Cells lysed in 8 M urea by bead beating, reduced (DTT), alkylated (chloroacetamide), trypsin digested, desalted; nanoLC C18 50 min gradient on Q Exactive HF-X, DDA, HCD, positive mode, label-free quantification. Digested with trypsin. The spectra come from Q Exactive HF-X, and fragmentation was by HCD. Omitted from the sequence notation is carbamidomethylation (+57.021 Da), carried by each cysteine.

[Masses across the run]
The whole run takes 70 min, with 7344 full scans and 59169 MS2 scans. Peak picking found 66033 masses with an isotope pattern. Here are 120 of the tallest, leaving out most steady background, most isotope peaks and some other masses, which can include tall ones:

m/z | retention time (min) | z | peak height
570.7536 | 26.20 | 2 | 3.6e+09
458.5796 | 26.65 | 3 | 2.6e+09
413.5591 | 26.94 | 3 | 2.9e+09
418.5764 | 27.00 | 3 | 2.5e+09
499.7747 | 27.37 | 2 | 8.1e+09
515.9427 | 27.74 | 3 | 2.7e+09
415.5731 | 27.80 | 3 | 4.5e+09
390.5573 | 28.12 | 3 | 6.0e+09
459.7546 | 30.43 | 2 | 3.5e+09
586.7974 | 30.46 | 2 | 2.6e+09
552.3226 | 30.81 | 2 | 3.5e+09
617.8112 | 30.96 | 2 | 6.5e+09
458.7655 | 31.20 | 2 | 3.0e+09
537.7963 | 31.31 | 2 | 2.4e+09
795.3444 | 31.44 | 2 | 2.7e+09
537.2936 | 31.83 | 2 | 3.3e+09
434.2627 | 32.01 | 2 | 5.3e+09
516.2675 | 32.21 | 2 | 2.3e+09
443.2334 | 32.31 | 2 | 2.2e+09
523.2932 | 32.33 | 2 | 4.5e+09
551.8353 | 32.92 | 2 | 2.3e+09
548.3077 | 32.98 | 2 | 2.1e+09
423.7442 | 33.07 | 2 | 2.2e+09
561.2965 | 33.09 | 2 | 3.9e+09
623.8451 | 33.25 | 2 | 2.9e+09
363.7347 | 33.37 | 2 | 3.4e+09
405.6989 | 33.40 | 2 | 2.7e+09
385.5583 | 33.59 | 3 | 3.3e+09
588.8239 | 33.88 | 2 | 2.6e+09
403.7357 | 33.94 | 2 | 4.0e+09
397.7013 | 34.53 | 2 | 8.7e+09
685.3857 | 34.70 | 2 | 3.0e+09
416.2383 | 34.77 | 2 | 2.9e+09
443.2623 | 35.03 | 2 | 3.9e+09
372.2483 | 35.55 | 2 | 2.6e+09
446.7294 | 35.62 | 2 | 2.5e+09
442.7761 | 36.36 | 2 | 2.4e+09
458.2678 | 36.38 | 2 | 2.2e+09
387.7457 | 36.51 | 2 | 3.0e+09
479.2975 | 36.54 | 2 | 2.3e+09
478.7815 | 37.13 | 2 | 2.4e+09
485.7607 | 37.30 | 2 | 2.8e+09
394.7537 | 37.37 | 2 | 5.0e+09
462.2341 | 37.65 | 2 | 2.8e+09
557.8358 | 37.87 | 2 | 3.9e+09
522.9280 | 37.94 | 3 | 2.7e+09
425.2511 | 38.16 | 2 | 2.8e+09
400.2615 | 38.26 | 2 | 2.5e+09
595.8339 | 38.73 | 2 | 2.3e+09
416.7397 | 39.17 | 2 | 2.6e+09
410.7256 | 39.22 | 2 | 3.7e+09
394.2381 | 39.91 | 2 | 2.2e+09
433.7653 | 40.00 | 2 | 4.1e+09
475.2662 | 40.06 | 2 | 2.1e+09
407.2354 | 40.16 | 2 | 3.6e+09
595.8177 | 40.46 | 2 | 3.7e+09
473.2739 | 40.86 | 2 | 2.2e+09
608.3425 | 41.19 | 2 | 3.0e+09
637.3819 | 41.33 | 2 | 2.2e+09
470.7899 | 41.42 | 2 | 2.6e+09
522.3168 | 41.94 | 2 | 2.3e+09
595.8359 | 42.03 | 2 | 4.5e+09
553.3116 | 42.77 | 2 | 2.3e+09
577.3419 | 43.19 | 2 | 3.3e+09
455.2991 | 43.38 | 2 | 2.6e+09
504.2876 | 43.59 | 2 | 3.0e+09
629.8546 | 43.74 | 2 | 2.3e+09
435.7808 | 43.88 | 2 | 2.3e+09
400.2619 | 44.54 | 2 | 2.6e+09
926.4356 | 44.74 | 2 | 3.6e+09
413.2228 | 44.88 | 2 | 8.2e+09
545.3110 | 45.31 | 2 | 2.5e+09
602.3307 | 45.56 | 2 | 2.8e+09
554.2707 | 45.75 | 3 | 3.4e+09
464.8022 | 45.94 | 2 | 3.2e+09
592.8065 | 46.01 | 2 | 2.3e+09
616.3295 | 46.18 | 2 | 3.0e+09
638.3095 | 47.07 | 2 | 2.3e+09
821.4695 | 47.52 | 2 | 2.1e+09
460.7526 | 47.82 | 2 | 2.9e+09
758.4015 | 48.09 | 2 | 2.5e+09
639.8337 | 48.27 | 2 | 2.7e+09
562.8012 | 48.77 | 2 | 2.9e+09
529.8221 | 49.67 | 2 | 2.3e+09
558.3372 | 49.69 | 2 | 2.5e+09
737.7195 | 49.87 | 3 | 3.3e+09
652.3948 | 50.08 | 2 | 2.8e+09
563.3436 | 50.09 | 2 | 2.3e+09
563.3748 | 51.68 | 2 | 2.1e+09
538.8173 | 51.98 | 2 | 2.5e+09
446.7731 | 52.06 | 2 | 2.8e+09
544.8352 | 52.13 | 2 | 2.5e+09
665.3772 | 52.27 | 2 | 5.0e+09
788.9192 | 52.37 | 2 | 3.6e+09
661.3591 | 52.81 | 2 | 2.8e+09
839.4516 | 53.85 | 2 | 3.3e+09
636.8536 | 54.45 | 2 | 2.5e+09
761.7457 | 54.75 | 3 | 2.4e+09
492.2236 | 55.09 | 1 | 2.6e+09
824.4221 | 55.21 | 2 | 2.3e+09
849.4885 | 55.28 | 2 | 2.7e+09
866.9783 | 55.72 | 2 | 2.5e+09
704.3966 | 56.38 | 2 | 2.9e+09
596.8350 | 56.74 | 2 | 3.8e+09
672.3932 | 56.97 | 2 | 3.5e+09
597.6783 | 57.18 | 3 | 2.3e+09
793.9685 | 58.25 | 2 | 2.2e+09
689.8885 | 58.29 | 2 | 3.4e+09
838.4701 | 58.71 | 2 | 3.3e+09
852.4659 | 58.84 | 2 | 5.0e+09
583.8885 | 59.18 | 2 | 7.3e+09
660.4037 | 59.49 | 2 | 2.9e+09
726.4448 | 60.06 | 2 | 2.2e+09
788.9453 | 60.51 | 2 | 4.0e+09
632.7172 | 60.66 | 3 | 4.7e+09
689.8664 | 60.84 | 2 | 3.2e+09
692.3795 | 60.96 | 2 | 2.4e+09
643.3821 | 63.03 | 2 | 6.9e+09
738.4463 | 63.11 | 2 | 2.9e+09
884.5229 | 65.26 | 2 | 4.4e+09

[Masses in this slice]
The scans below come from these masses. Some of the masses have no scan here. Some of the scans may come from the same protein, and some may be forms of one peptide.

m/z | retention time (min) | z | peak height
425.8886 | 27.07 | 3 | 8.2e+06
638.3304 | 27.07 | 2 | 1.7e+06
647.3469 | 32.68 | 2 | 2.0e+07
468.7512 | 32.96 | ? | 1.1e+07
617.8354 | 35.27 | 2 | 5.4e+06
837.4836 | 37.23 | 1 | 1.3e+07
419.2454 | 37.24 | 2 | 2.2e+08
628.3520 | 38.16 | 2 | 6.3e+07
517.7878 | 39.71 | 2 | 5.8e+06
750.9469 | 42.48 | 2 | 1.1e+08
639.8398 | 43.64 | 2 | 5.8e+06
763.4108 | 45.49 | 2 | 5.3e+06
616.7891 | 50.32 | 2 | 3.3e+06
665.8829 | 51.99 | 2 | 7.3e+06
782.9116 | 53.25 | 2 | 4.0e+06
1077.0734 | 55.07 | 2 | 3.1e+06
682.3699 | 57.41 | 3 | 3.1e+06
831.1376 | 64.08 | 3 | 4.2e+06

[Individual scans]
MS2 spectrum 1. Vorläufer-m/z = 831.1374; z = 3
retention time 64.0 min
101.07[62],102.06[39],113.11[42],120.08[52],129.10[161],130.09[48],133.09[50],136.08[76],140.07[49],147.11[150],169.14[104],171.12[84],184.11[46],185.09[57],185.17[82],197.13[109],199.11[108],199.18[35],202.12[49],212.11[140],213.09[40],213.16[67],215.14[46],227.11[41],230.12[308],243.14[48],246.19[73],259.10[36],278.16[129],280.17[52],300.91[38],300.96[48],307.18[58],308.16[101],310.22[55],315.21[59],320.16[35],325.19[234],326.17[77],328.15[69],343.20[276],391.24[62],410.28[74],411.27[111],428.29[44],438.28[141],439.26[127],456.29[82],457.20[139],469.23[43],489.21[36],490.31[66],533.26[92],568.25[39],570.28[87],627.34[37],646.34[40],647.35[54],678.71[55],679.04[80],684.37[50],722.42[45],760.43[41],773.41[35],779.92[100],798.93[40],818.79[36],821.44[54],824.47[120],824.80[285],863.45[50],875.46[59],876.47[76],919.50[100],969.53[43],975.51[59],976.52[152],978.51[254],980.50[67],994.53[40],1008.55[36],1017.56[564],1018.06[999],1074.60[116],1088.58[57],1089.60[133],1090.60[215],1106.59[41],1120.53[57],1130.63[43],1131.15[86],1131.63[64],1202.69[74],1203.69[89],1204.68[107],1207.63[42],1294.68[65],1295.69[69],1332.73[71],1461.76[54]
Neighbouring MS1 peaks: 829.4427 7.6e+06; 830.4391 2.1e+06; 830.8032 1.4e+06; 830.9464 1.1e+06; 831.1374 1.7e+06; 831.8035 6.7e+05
Leading candidate: QTIIPVLETSLSTKPFEDVLMK picked at isotope +2
Conf.: 50%
Alternatives: QTLIPVLETSLSTKPFEDVLMK picked at isotope +2 (50%)
From: Putative VanZ like family protein (BTBSAS_40071, A0A2X0QXX7)
Assignments for the leading candidate:
101.07 a1
102.06 immonium E
120.08 immonium F
129.10 y1-H2O
130.09 y1-NH3
147.11 y1
202.12 a2
212.11 b2-H2O
213.09 b2-NH3
230.12 b2
278.16 y2
310.22 IPV internal
315.21 a3
325.19 b3-H2O
326.17 b3-NH3
343.20 b3
391.24 y3
428.29 a4
438.28 b4-H2O
439.26 b4-NH3
456.29 b4
489.21 PFED internal
490.31 y4
627.34 PVLETS internal
824.47 precursor-H2O 3+
824.80 precursor-NH3 3+
863.45 y7-H2O
919.50 y16 2+
978.51 y8
1008.55 y18-H2O 2+
1017.56 y18 2+
1018.06 y18 2+ 13C
1088.58 y9-H2O
1106.59 y9
1130.63 y20 2+
1207.63 y10
1294.68 y11

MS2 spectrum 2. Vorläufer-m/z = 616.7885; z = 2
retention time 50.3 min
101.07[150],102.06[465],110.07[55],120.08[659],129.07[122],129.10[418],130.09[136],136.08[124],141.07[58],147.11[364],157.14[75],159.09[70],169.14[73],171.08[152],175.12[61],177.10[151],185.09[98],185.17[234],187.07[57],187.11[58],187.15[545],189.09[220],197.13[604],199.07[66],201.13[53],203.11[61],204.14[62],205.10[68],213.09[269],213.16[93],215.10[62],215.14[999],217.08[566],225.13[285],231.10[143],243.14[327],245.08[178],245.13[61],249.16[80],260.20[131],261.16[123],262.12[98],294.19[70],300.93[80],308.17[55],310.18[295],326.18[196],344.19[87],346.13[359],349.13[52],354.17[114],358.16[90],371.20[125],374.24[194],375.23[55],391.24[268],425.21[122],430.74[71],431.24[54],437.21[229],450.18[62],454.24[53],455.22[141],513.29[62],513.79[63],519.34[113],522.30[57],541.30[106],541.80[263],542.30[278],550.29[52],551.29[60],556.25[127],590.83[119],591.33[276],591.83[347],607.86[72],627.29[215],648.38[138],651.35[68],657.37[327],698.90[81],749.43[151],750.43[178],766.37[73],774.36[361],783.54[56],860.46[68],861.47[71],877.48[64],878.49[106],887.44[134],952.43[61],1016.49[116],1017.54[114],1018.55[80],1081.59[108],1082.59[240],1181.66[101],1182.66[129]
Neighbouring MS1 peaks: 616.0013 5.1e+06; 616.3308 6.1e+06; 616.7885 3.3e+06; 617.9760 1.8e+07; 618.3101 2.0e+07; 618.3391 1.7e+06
Leading candidate: TDELFAMDYK
Conf.: 99%
Alternatives: none
From: Lipoprotein (CNY62_11720, A0A1D2LD85)
Assignments:
102.06 immonium E
120.08 immonium F
129.10 y1-H2O
130.09 y1-NH3
136.08 immonium Y
147.11 y1
189.09 a2
199.07 b2-H2O
217.08 b2
310.18 y2
346.13 b3
358.16 DEL internal
425.21 y3
556.25 y4
627.29 y5
774.36 y6
887.44 y7
1016.49 y8

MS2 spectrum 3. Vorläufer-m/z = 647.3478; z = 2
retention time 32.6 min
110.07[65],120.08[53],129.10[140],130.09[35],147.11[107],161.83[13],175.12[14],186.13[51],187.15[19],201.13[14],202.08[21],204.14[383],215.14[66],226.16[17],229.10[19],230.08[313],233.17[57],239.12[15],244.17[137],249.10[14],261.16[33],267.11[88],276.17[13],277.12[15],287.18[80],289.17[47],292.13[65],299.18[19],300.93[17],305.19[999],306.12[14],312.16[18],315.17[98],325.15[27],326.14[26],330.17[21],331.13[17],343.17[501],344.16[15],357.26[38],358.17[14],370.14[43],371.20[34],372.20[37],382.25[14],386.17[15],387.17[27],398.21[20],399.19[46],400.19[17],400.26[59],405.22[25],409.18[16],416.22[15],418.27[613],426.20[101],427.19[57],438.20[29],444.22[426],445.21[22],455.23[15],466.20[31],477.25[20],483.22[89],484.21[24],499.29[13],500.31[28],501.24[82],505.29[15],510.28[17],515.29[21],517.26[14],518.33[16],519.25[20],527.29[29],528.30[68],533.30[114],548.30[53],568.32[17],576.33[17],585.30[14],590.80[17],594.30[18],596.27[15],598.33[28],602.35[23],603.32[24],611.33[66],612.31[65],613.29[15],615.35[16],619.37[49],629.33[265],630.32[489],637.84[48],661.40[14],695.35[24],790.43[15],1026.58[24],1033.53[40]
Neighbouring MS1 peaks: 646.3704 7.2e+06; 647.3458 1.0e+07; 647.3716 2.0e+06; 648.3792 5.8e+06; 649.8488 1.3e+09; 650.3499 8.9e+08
Leading candidate: LFDQESAKVEK
Conf.: 90%
Alternatives: none
From: GTP-binding protein (CNY62_11355, A0A1D2LCW5)
Assignments:
120.08 immonium F
129.10 y1-H2O
130.09 y1-NH3
147.11 y1
233.17 a2
261.16 b2
517.26 y9 2+
590.80 y10 2+
661.40 y6
790.43 y7
1033.53 y9

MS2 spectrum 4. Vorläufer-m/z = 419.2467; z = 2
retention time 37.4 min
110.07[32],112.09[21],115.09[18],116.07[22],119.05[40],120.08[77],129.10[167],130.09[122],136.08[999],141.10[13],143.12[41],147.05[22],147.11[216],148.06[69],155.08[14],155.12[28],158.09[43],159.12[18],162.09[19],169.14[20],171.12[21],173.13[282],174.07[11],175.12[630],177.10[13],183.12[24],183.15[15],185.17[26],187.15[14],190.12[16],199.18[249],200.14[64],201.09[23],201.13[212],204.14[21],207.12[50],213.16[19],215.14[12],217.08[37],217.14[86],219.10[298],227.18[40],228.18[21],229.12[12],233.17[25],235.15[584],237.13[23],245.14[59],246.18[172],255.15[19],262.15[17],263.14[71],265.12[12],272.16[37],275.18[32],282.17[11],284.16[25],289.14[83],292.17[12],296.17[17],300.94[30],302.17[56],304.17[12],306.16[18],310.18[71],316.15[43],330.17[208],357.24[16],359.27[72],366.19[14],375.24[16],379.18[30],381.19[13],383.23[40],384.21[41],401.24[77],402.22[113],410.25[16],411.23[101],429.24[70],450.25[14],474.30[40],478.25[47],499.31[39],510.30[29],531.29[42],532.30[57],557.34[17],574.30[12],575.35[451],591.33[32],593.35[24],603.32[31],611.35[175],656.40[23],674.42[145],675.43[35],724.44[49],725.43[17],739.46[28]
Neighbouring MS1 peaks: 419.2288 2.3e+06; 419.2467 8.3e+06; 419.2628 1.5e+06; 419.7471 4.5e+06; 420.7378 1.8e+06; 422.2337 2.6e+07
Leading candidate: YVTDIVK
Conf.: 99%
Alternatives: none
From: Beta sliding clamp (dnaN, A0A2X0S664)
Assignments:
129.10 y1-H2O
130.09 y1-NH3
136.08 immonium Y
147.11 y1
228.18 y2-H2O
235.15 a2
245.14 b2-H2O
246.18 y2
263.14 b2
316.15 VTD internal
330.17 TDI internal
359.27 y3
429.24 VTDI internal
474.30 y4
557.34 y5-H2O
575.35 y5
656.40 y6-H2O
674.42 y6

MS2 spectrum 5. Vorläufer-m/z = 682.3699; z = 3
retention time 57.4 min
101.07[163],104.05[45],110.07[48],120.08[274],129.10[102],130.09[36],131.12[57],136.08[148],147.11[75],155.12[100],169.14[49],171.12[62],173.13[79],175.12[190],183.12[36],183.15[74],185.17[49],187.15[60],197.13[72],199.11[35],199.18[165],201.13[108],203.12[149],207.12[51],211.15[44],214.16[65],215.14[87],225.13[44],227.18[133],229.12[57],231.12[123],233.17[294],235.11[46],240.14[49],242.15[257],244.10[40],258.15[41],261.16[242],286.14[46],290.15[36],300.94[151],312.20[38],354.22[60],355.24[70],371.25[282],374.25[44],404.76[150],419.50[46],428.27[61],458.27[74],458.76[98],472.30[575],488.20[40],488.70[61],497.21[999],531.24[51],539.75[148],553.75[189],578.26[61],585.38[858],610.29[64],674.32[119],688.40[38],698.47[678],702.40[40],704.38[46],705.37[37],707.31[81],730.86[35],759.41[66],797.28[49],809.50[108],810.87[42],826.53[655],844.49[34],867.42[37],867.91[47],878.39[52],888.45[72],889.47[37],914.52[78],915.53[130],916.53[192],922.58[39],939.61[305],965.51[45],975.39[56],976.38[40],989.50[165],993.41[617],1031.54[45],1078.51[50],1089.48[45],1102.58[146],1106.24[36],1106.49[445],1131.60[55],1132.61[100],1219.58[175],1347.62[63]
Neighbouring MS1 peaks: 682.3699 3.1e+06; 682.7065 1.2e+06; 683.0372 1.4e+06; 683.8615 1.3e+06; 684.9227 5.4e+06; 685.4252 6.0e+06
Leading candidate: PVDHEEGNDILQLITPVR
Conf.: 99%
Alternatives: none
From: Beta sliding clamp (dnaN, A0A2X0S664)
Assignments:
101.07 immonium Q
110.07 immonium H
169.14 a2
171.12 TP-CO internal
175.12 y1
187.15 IT-CO internal
197.13 b2
199.11 TP internal
199.18 IL-CO internal
201.13 DI-CO internal
214.16 LQ-CO internal
215.14 IT internal
227.18 IL internal
229.12 DI internal
242.15 LQ internal
312.20 ITP internal
354.22 y3-NH3
355.24 ILQ internal
371.25 y3
404.76 y7-H2O 2+
472.30 y4
488.20 b9-H2O 2+
488.70 b9-NH3 2+
497.21 b9 2+
553.75 b10 2+
578.26 b5
585.38 y5
610.29 b11 2+
674.32 b12 2+
698.47 y6
707.31 b6
730.86 b13 2+
809.50 y7-NH3
826.53 y7
922.58 y8-NH3
939.61 y8
965.51 y17-H2O 2+
975.39 b9-H2O
976.38 b9-NH3
993.41 b9
1106.49 b10
1219.58 b11

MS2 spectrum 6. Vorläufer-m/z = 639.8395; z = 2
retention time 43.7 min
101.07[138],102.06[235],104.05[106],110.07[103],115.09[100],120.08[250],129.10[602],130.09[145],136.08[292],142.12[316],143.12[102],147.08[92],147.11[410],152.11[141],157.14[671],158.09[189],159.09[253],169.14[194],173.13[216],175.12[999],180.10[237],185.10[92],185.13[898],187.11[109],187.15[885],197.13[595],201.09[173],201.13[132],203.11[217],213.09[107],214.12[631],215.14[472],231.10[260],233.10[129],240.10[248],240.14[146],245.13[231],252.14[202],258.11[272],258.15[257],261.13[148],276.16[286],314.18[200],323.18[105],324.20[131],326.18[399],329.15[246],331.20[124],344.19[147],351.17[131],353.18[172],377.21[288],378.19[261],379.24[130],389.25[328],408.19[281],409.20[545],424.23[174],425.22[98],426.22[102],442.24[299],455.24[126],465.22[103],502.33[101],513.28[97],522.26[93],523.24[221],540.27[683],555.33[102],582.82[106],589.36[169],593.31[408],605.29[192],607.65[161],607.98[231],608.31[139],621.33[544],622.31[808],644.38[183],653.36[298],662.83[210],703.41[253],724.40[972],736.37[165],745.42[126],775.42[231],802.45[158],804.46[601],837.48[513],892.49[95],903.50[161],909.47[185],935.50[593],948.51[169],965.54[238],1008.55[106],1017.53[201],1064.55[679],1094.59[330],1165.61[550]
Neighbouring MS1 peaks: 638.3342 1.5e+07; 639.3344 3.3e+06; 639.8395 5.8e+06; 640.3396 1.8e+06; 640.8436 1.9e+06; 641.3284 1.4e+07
Leading candidate: LTEMTNSILEK
Conf.: 90%
Alternatives: none
From: Nuclease SbcCD subunit C (BTBSAS_190030, A0A2X0S0K7)
Assignments:
102.06 immonium E
104.05 immonium M
129.10 y1-H2O
130.09 y1-NH3
147.11 y1
187.15 a2
197.13 b2-H2O
215.14 b2
258.15 y2-H2O
276.16 y2
326.18 b3-H2O
344.19 b3
389.25 y3
502.33 y4
589.36 y5
703.41 y6
804.46 y7
935.50 y8
1064.55 y9

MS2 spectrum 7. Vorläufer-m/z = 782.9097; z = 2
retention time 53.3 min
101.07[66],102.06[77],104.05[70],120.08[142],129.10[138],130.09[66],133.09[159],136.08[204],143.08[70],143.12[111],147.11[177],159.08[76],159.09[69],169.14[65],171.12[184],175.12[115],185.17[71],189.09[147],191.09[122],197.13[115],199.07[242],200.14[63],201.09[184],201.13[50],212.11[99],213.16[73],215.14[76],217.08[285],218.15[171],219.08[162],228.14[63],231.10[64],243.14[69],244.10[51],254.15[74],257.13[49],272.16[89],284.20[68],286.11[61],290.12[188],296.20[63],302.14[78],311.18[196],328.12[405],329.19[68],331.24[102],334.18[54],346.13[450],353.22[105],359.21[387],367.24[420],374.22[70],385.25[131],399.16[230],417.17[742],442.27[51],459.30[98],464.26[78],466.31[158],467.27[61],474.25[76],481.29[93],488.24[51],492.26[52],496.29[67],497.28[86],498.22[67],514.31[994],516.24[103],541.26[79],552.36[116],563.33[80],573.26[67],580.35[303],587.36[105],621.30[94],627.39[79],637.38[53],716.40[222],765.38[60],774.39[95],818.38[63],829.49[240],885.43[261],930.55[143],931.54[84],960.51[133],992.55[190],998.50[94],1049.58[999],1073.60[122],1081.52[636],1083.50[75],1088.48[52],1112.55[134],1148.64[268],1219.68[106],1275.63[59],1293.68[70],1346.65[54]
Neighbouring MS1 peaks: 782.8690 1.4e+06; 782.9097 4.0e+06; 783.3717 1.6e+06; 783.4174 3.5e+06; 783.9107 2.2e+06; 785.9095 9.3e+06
Leading candidate: DTEAVGYLEQQLAK
Conf.: 99%
Alternatives: none
From: Nuclease SbcCD subunit C (BTBSAS_190030, A0A2X0S0K7)
Assignments:
101.07 immonium Q
102.06 immonium E
129.10 y1-H2O
130.09 y1-NH3
136.08 immonium Y
147.11 y1
189.09 a2
199.07 b2-H2O
200.14 y2-H2O
201.13 y2-NH3
217.08 b2
218.15 y2
228.14 AVG internal
302.14 TEA internal
328.12 b3-H2O
331.24 y3
334.18 GYL internal
346.13 b3
399.16 b4-H2O
417.17 b4
442.27 y4-NH3
459.30 y4
488.24 a5
498.22 b5-H2O
516.24 b5
573.26 b6
587.36 y5
716.40 y6
774.39 precursor-NH3 2+
829.49 y7
992.55 y8
1049.58 y9
1148.64 y10
1219.68 y11
Probably co-isolated: SMAYNLTYFDPSR (2+), giving y1 175.12, b2 219.08, b3 290.12, y3 359.21, y5 621.30, y7 885.43, y9 1112.55, y11 1346.65

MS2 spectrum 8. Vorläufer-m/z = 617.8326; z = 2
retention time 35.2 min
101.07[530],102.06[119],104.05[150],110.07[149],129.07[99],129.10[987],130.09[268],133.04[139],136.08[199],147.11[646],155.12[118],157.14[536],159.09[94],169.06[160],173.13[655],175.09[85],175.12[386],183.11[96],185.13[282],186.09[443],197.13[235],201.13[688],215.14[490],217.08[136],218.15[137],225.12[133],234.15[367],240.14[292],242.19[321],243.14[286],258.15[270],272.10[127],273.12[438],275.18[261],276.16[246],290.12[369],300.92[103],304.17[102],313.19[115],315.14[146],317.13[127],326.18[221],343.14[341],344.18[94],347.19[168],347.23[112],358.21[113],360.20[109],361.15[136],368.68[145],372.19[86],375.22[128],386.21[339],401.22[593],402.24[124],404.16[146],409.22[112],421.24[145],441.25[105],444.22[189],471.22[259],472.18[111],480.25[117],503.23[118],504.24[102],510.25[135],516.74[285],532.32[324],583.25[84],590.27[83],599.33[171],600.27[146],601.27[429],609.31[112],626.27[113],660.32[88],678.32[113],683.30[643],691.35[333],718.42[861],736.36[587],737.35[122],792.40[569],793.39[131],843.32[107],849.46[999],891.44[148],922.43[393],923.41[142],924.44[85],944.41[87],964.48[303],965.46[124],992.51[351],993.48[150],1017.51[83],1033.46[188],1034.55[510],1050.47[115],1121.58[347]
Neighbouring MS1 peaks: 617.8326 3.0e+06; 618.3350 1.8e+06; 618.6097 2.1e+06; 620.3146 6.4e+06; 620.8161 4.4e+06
Leading candidate: LSGQMVSGQISK
Conf.: 90%
Alternatives: none
From: Lipoprotein (CNY62_11720, A0A1D2LD85)
Assignments:
101.07 immonium Q
104.05 immonium M
129.10 y1-H2O
130.09 y1-NH3
147.11 y1
173.13 a2
183.11 b2-H2O
201.13 b2
234.15 y2
240.14 b3-H2O
258.15 b3
273.12 SGQ internal
347.23 y3
386.21 b4
532.32 y5
718.42 y7
849.46 y8
1034.55 y10
1121.58 y11

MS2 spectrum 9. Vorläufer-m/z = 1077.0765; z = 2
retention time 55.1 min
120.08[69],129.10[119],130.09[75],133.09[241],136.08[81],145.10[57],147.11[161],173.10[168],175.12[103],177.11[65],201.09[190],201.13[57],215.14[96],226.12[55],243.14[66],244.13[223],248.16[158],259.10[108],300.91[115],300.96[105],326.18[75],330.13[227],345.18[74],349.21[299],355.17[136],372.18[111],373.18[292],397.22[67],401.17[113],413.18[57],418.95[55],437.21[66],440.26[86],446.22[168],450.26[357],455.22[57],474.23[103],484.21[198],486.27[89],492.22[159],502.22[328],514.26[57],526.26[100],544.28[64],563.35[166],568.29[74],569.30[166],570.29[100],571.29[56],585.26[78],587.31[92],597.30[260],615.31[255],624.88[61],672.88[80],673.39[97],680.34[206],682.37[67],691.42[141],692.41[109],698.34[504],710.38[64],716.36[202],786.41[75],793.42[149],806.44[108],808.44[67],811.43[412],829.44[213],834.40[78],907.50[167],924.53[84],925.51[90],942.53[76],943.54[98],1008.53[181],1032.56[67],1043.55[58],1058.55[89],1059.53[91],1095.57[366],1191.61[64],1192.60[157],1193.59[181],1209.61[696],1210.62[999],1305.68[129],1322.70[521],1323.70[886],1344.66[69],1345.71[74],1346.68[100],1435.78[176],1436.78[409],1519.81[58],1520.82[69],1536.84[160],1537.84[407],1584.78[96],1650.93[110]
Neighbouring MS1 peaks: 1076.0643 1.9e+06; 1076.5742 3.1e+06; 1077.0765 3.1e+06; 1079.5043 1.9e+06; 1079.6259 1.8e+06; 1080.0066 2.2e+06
Leading candidate: TAAEELTLLNSTTDQLTTTK picked at isotope +2
Conf.: 99%
Alternatives: none
From: Nuclease SbcCD subunit C (BTBSAS_190030, A0A2X0S0K7)
Assignments:
129.10 y1-H2O
130.09 y1-NH3
145.10 a2
147.11 y1
173.10 b2
201.09 AE internal
215.14 LT internal
226.12 b3-H2O
243.14 EL internal
244.13 b3
248.16 y2
259.10 EE internal
330.13 AEE internal
349.21 y3
355.17 b4-H2O
372.18 EEL internal
373.18 b4
401.17 AAEE internal
450.26 y4
474.23 a5
484.21 b5-H2O
502.22 b5
563.35 y5
587.31 a6
597.30 b6-H2O
615.31 b6
698.34 b7-H2O
716.36 b7
806.44 y7
811.43 b8-H2O
829.44 b8
907.50 y8
924.53 b9-H2O
942.53 b9
943.54 b9 13C
1008.53 y9
1095.57 y10
1191.61 y11-H2O
1192.60 y11-NH3
1209.61 y11
1210.62 y11 13C
1305.68 y12-NH3
1322.70 y12
1323.70 y12 13C
1345.71 b13
1435.78 y13
1436.78 y13 13C
1519.81 y14-NH3
1520.82 y14-NH3 13C
1536.84 y14
1537.84 y14 13C

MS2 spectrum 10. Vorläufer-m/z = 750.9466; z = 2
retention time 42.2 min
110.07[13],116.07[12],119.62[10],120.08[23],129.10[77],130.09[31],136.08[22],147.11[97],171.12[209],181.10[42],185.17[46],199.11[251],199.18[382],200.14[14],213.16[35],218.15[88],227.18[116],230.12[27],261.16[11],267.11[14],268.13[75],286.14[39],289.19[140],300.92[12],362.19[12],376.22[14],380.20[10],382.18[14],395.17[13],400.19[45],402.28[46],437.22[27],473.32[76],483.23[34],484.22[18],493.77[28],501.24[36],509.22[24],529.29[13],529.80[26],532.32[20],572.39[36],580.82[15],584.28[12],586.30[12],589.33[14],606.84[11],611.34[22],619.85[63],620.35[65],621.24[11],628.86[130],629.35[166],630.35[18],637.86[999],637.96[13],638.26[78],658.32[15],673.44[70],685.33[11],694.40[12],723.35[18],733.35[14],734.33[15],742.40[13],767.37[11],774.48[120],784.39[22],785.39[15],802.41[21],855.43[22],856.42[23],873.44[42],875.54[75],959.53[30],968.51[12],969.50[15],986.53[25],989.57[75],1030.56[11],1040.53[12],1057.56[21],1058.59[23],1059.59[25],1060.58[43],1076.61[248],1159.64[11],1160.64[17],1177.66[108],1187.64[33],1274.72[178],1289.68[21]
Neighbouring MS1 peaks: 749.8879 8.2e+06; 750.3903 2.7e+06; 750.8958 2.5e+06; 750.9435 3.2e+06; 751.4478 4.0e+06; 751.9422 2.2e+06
Leading candidate: LIPTSNTTTVAIAAK
Conf.: 99%
Alternatives: none
From: Beta sliding clamp (dnaN, A0A2X0S664)
Assignments:
129.10 y1-H2O
130.09 y1-NH3
147.11 y1
171.12 VA internal
181.10 PT-H2O internal
199.11 PT internal
199.18 a2
200.14 y2-H2O
218.15 y2
227.18 b2
268.13 PTS-H2O internal
286.14 PTS internal
289.19 y3
400.19 PTSN internal
402.28 y4
473.32 y5
501.24 PTSNT internal
529.80 y11-H2O 2+
580.82 y12-NH3 2+
628.86 y13-H2O 2+
629.35 y13-NH3 2+
637.86 y13 2+
673.44 y7
694.40 y14 2+
774.48 y8
875.54 y9
989.57 y10
1058.59 y11-H2O
1059.59 y11-NH3
1076.61 y11
1159.64 y12-H2O
1160.64 y12-NH3
1177.66 y12
1274.72 y13

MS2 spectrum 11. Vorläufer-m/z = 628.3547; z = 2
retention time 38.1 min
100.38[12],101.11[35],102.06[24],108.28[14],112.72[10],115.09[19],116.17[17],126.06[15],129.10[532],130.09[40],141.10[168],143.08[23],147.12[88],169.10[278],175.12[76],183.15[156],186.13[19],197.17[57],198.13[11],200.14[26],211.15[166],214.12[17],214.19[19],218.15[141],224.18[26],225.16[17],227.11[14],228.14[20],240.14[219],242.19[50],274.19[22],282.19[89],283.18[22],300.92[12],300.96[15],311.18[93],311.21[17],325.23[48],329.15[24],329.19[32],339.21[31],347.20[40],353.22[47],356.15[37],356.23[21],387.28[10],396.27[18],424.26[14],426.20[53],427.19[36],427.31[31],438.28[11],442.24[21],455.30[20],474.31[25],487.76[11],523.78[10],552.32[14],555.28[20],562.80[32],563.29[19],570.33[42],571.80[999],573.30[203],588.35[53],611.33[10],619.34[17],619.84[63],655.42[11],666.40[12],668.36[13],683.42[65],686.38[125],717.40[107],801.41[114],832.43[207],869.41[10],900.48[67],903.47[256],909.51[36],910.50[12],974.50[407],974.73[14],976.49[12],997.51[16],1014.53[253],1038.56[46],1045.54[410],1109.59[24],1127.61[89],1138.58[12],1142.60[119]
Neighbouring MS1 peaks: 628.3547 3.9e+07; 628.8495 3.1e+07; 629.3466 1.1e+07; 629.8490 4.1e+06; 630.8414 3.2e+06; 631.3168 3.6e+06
Leading candidate: KINVDLPEEAK
Conf.: 99%
Alternatives: none
From: Beta sliding clamp (dnaN, A0A2X0S664)
Assignments:
101.11 a1
102.06 immonium E
129.10 y1-H2O
130.09 y1-NH3
147.12 y1
200.14 y2-H2O
214.19 a2
218.15 y2
224.18 b2-H2O
225.16 b2-NH3
242.19 b2
329.15 NVD internal
329.19 y3-H2O
339.21 b3-NH3
347.20 y3
356.15 PEE internal
356.23 b3
427.31 a4
438.28 b4-NH3
442.24 y8-NH3 2+
455.30 b4
552.32 b5-H2O
555.28 y5-H2O
570.33 b5
573.30 y5
619.34 precursor-H2O 2+
619.84 precursor-NH3 2+
655.42 a6
668.36 y6-H2O
683.42 b6
686.38 y6
801.41 y7
900.48 y8
909.51 b8
997.51 y9-NH3
1014.53 y9
1038.56 b9
1109.59 b10
1127.61 y10
Probably co-isolated: IPAAADENSLVR (2+), giving y1 175.12, b2 211.15, y2 274.19, b3 282.19, b4 353.22, y3 387.28, b5 424.26, y4 474.31, y5 588.35, y6 717.40, y7 832.43, b9 869.41, y8 903.47, y9 974.50, y10 1045.54, y11 1142.60

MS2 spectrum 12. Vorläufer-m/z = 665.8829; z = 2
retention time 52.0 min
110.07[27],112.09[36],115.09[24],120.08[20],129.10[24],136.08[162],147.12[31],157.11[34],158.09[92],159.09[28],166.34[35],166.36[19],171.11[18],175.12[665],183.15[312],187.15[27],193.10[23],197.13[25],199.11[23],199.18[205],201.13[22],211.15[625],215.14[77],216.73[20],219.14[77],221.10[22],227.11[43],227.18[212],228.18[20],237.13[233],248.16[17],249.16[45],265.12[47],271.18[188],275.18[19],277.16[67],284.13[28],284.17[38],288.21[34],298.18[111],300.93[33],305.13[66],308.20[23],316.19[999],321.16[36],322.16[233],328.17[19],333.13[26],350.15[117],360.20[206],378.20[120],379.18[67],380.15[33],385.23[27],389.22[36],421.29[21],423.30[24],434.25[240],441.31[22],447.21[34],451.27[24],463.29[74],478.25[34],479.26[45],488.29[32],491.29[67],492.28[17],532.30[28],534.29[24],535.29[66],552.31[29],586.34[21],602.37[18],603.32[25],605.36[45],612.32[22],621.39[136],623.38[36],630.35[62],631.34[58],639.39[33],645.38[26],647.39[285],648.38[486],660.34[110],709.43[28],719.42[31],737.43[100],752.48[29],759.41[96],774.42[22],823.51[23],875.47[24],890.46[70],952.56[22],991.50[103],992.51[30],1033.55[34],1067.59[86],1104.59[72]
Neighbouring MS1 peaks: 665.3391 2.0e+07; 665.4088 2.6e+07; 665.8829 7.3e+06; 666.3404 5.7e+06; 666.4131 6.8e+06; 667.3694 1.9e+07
Leading candidate: LIITMVGDVNAGK
Conf.: 90%
Alternatives: none
From: GTP-binding protein (CNY62_11355, A0A1D2LCW5)
Assignments:
129.10 y1-H2O
147.12 y1
199.18 a2
227.18 b2
275.18 y3
322.16 y7-NH3 2+
389.22 y4
423.30 b4-H2O
441.31 b4
488.29 y5
603.32 y6
660.34 y7
759.41 y8
890.46 y9
991.50 y10
1104.59 y11

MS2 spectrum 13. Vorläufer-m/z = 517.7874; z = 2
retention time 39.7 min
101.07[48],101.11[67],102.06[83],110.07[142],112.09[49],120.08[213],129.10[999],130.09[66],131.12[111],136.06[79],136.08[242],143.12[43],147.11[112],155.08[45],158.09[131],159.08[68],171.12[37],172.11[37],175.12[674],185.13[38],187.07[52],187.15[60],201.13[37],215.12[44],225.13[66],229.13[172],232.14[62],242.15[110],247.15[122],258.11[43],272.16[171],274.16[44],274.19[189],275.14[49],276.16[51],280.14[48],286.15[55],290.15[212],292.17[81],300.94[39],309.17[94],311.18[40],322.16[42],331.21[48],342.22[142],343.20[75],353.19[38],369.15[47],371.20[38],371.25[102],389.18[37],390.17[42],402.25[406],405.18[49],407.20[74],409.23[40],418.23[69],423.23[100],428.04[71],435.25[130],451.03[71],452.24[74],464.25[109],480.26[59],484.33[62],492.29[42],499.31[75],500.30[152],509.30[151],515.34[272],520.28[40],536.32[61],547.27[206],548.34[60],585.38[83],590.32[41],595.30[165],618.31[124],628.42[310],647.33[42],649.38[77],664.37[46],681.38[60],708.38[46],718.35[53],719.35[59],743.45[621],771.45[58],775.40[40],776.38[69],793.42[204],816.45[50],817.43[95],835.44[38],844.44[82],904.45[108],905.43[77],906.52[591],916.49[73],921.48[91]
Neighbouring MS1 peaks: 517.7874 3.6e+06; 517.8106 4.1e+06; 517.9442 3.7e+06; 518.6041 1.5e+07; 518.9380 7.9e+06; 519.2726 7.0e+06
Leading candidate: IQEQLFEK
Conf.: 90%
Alternatives: none
From: Nuclease SbcCD subunit C (BTBSAS_190030, A0A2X0S0K7)
Assignments:
101.07 immonium Q
101.11 immonium K
102.06 immonium E
120.08 immonium F
129.10 y1-H2O
130.09 y1-NH3
147.11 y1
225.13 b2-NH3
242.15 b2
276.16 y2
343.20 a3
353.19 b3-H2O
371.20 b3
423.23 y3
452.24 y7-H2O 2+
536.32 y4
664.37 y5
775.40 y6-H2O
793.42 y6
904.45 y7-NH3
921.48 y7
Probably co-isolated: KYDLIAVGR (2+), giving y1 175.12, y2 232.14, b2 292.17, y4 402.25, b3 407.20, y5 515.34, b4 520.28, y6 628.42, y7 743.45, y8 906.52

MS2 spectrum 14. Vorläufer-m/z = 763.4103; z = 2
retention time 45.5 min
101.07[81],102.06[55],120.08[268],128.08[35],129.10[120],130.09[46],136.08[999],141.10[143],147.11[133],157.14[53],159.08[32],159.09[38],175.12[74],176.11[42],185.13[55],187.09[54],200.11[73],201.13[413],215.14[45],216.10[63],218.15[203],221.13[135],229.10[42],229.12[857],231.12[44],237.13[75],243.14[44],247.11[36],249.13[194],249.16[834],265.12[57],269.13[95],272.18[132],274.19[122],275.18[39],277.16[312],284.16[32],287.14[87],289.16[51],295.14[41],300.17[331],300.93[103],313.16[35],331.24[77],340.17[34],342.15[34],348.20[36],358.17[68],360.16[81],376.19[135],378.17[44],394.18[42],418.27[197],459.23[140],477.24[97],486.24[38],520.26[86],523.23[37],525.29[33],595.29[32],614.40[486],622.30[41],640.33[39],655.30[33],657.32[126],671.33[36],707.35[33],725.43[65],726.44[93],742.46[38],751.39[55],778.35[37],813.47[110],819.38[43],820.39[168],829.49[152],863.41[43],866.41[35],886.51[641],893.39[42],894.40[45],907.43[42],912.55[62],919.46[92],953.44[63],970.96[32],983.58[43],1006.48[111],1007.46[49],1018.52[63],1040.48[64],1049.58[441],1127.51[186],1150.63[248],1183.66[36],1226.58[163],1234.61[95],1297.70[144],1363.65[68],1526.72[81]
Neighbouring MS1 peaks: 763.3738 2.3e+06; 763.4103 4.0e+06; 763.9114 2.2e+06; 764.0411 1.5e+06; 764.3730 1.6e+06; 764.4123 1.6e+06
Leading candidate: VEFTYGSQPVSIAK
Conf.: 99%
Alternatives: none
From: Putative VanZ like family protein (BTBSAS_40071, A0A2X0QXX7)
Assignments:
101.07 immonium Q
102.06 immonium E
120.08 immonium F
129.10 y1-H2O
130.09 y1-NH3
136.08 immonium Y
147.11 y1
157.14 IA-CO internal
185.13 IA internal
201.13 a2
216.10 SQ internal
218.15 y2
221.13 FT-CO internal
229.12 b2
231.12 FT-H2O internal
237.13 TY-CO internal
247.11 TY-H2O internal
249.13 FT internal
265.12 TY internal
284.16 PVS internal
295.14 SQP-H2O internal
313.16 SQP internal
331.24 y3
348.20 a3
360.16 EFT-H2O internal
376.19 b3
378.17 EFT internal
418.27 y4
459.23 b4-H2O
477.24 b4
525.29 y10 2+
614.40 y6
622.30 b5-H2O
725.43 y7-NH3
742.46 y7
829.49 y8
886.51 y9
1049.58 y10
1150.63 y11
1297.70 y12
Probably co-isolated: YLAGASAQYESEVVYHNMQK (3+), giving b2 277.16, y4 520.26, y5 657.32, y6 820.39, y7 919.46, y10 1234.61, y11 1363.65, y12 1526.72

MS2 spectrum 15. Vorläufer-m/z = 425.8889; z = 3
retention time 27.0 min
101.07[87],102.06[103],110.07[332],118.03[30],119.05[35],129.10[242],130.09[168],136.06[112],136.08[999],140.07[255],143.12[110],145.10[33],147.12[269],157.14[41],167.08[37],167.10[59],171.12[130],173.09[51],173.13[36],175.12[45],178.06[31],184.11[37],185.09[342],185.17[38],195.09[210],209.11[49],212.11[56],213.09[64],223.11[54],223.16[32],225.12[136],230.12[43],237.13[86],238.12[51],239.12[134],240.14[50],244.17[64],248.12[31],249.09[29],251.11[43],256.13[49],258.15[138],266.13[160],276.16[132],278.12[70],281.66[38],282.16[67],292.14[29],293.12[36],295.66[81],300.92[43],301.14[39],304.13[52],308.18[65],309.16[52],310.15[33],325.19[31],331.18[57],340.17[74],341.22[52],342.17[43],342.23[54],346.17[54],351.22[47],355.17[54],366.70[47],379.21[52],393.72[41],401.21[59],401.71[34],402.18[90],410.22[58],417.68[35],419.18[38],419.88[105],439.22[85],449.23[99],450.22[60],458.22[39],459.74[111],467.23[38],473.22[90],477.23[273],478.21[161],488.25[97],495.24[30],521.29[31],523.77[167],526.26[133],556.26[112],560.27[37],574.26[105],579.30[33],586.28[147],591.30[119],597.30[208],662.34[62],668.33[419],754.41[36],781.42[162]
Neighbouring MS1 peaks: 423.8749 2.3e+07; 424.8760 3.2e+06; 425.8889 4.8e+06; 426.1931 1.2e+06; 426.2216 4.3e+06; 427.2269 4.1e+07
Leading candidate: QTAGHIAASYEK
Conf.: 99%
Alternatives: none
From: Nuclease SbcCD subunit C (BTBSAS_190030, A0A2X0S0K7)
Assignments:
101.07 a1
102.06 immonium E
110.07 immonium H
129.10 y1-H2O
130.09 y1-NH3
136.08 immonium Y
145.10 TA-CO internal
147.12 y1
173.09 TA internal
195.09 GH internal
212.11 b2-H2O
213.09 b2-NH3
223.11 SY-CO internal
230.12 b2
239.12 b5-H2O 2+
251.11 SY internal
258.15 y2-H2O
266.13 AGH internal
276.16 y2
293.12 YE internal
295.66 b6-H2O 2+
308.18 GHI internal
331.18 b7-H2O 2+
340.17 b4-H2O
366.70 b8-H2O 2+
379.21 AGHI internal
410.22 b9-H2O 2+
419.88 precursor-H2O 3+
439.22 y3
459.74 y8 2+
477.23 b5-H2O
478.21 b5-NH3
488.25 y9 2+
495.24 b5
523.77 y10 2+
526.26 y4
591.30 b6-NH3
597.30 y5
662.34 b7-NH3
668.33 y6
781.42 y7

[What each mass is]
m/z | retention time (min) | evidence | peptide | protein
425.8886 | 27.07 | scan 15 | QTAGHIAASYEK | Nuclease SbcCD subunit C (A0A2X0S0K7)
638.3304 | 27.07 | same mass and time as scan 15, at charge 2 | QTAGHIAASYEK | Nuclease SbcCD subunit C (A0A2X0S0K7)
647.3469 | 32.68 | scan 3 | LFDQESAKVEK | GTP-binding protein (A0A1D2LCW5)
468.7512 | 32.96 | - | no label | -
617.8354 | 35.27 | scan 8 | LSGQMVSGQISK | Lipoprotein (A0A1D2LD85)
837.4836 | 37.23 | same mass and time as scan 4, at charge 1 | YVTDIVK | dnaN
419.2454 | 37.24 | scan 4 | YVTDIVK | dnaN
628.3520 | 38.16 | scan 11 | KINVDLPEEAK | dnaN
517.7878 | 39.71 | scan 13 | IQEQLFEK | Nuclease SbcCD subunit C (A0A2X0S0K7)
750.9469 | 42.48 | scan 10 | LIPTSNTTTVAIAAK | dnaN
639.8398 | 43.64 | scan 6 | LTEMTNSILEK | Nuclease SbcCD subunit C (A0A2X0S0K7)
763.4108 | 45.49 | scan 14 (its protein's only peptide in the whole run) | VEFTYGSQPVSIAK | Putative VanZ like family protein (A0A2X0QXX7) (rests on one peptide)
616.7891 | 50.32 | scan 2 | TDELFAMDYK | Lipoprotein (A0A1D2LD85)
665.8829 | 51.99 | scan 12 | LIITMVGDVNAGK | GTP-binding protein (A0A1D2LCW5)
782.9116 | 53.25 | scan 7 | DTEAVGYLEQQLAK | Nuclease SbcCD subunit C (A0A2X0S0K7)
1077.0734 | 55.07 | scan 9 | TAAEELTLLNSTTDQLTTTK picked at isotope +2 | Nuclease SbcCD subunit C (A0A2X0S0K7)
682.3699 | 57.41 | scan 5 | PVDHEEGNDILQLITPVR | dnaN
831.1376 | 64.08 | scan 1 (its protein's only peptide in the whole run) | QTIIPVLETSLSTKPFEDVLMK picked at isotope +2 (I or L uncertain) | Putative VanZ like family protein (A0A2X0QXX7) (rests on one peptide)

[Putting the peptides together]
- Scans 1 and 14: 2 peptides of Putative VanZ like family protein (BTBSAS_40071, A0A2X0QXX7). These scans cover residues 33-68 of its 168 residues.
- Scans 2 and 8: 2 peptides of Lipoprotein (CNY62_11720, A0A1D2LD85). These scans cover residues 37-46 and 120-131 of its 191 residues.
- Scans 3 and 12: 2 peptides of GTP-binding protein (CNY62_11355, A0A1D2LCW5). These scans cover residues 12-22 and 28-40 of its 337 residues.
- Scans 4, 5, 10 and 11: 4 peptides of Beta sliding clamp (dnaN, A0A2X0S664). These scans cover residues 81-87, 188-198, 255-269 and 362-379 of its 381 residues.
- Scans 6, 7, 9, 13 and 15: 5 peptides of Nuclease SbcCD subunit C (BTBSAS_190030, A0A2X0S0K7). These scans cover residues 188-195, 338-357, 469-482, 573-584 and 731-741 of its 1030 residues.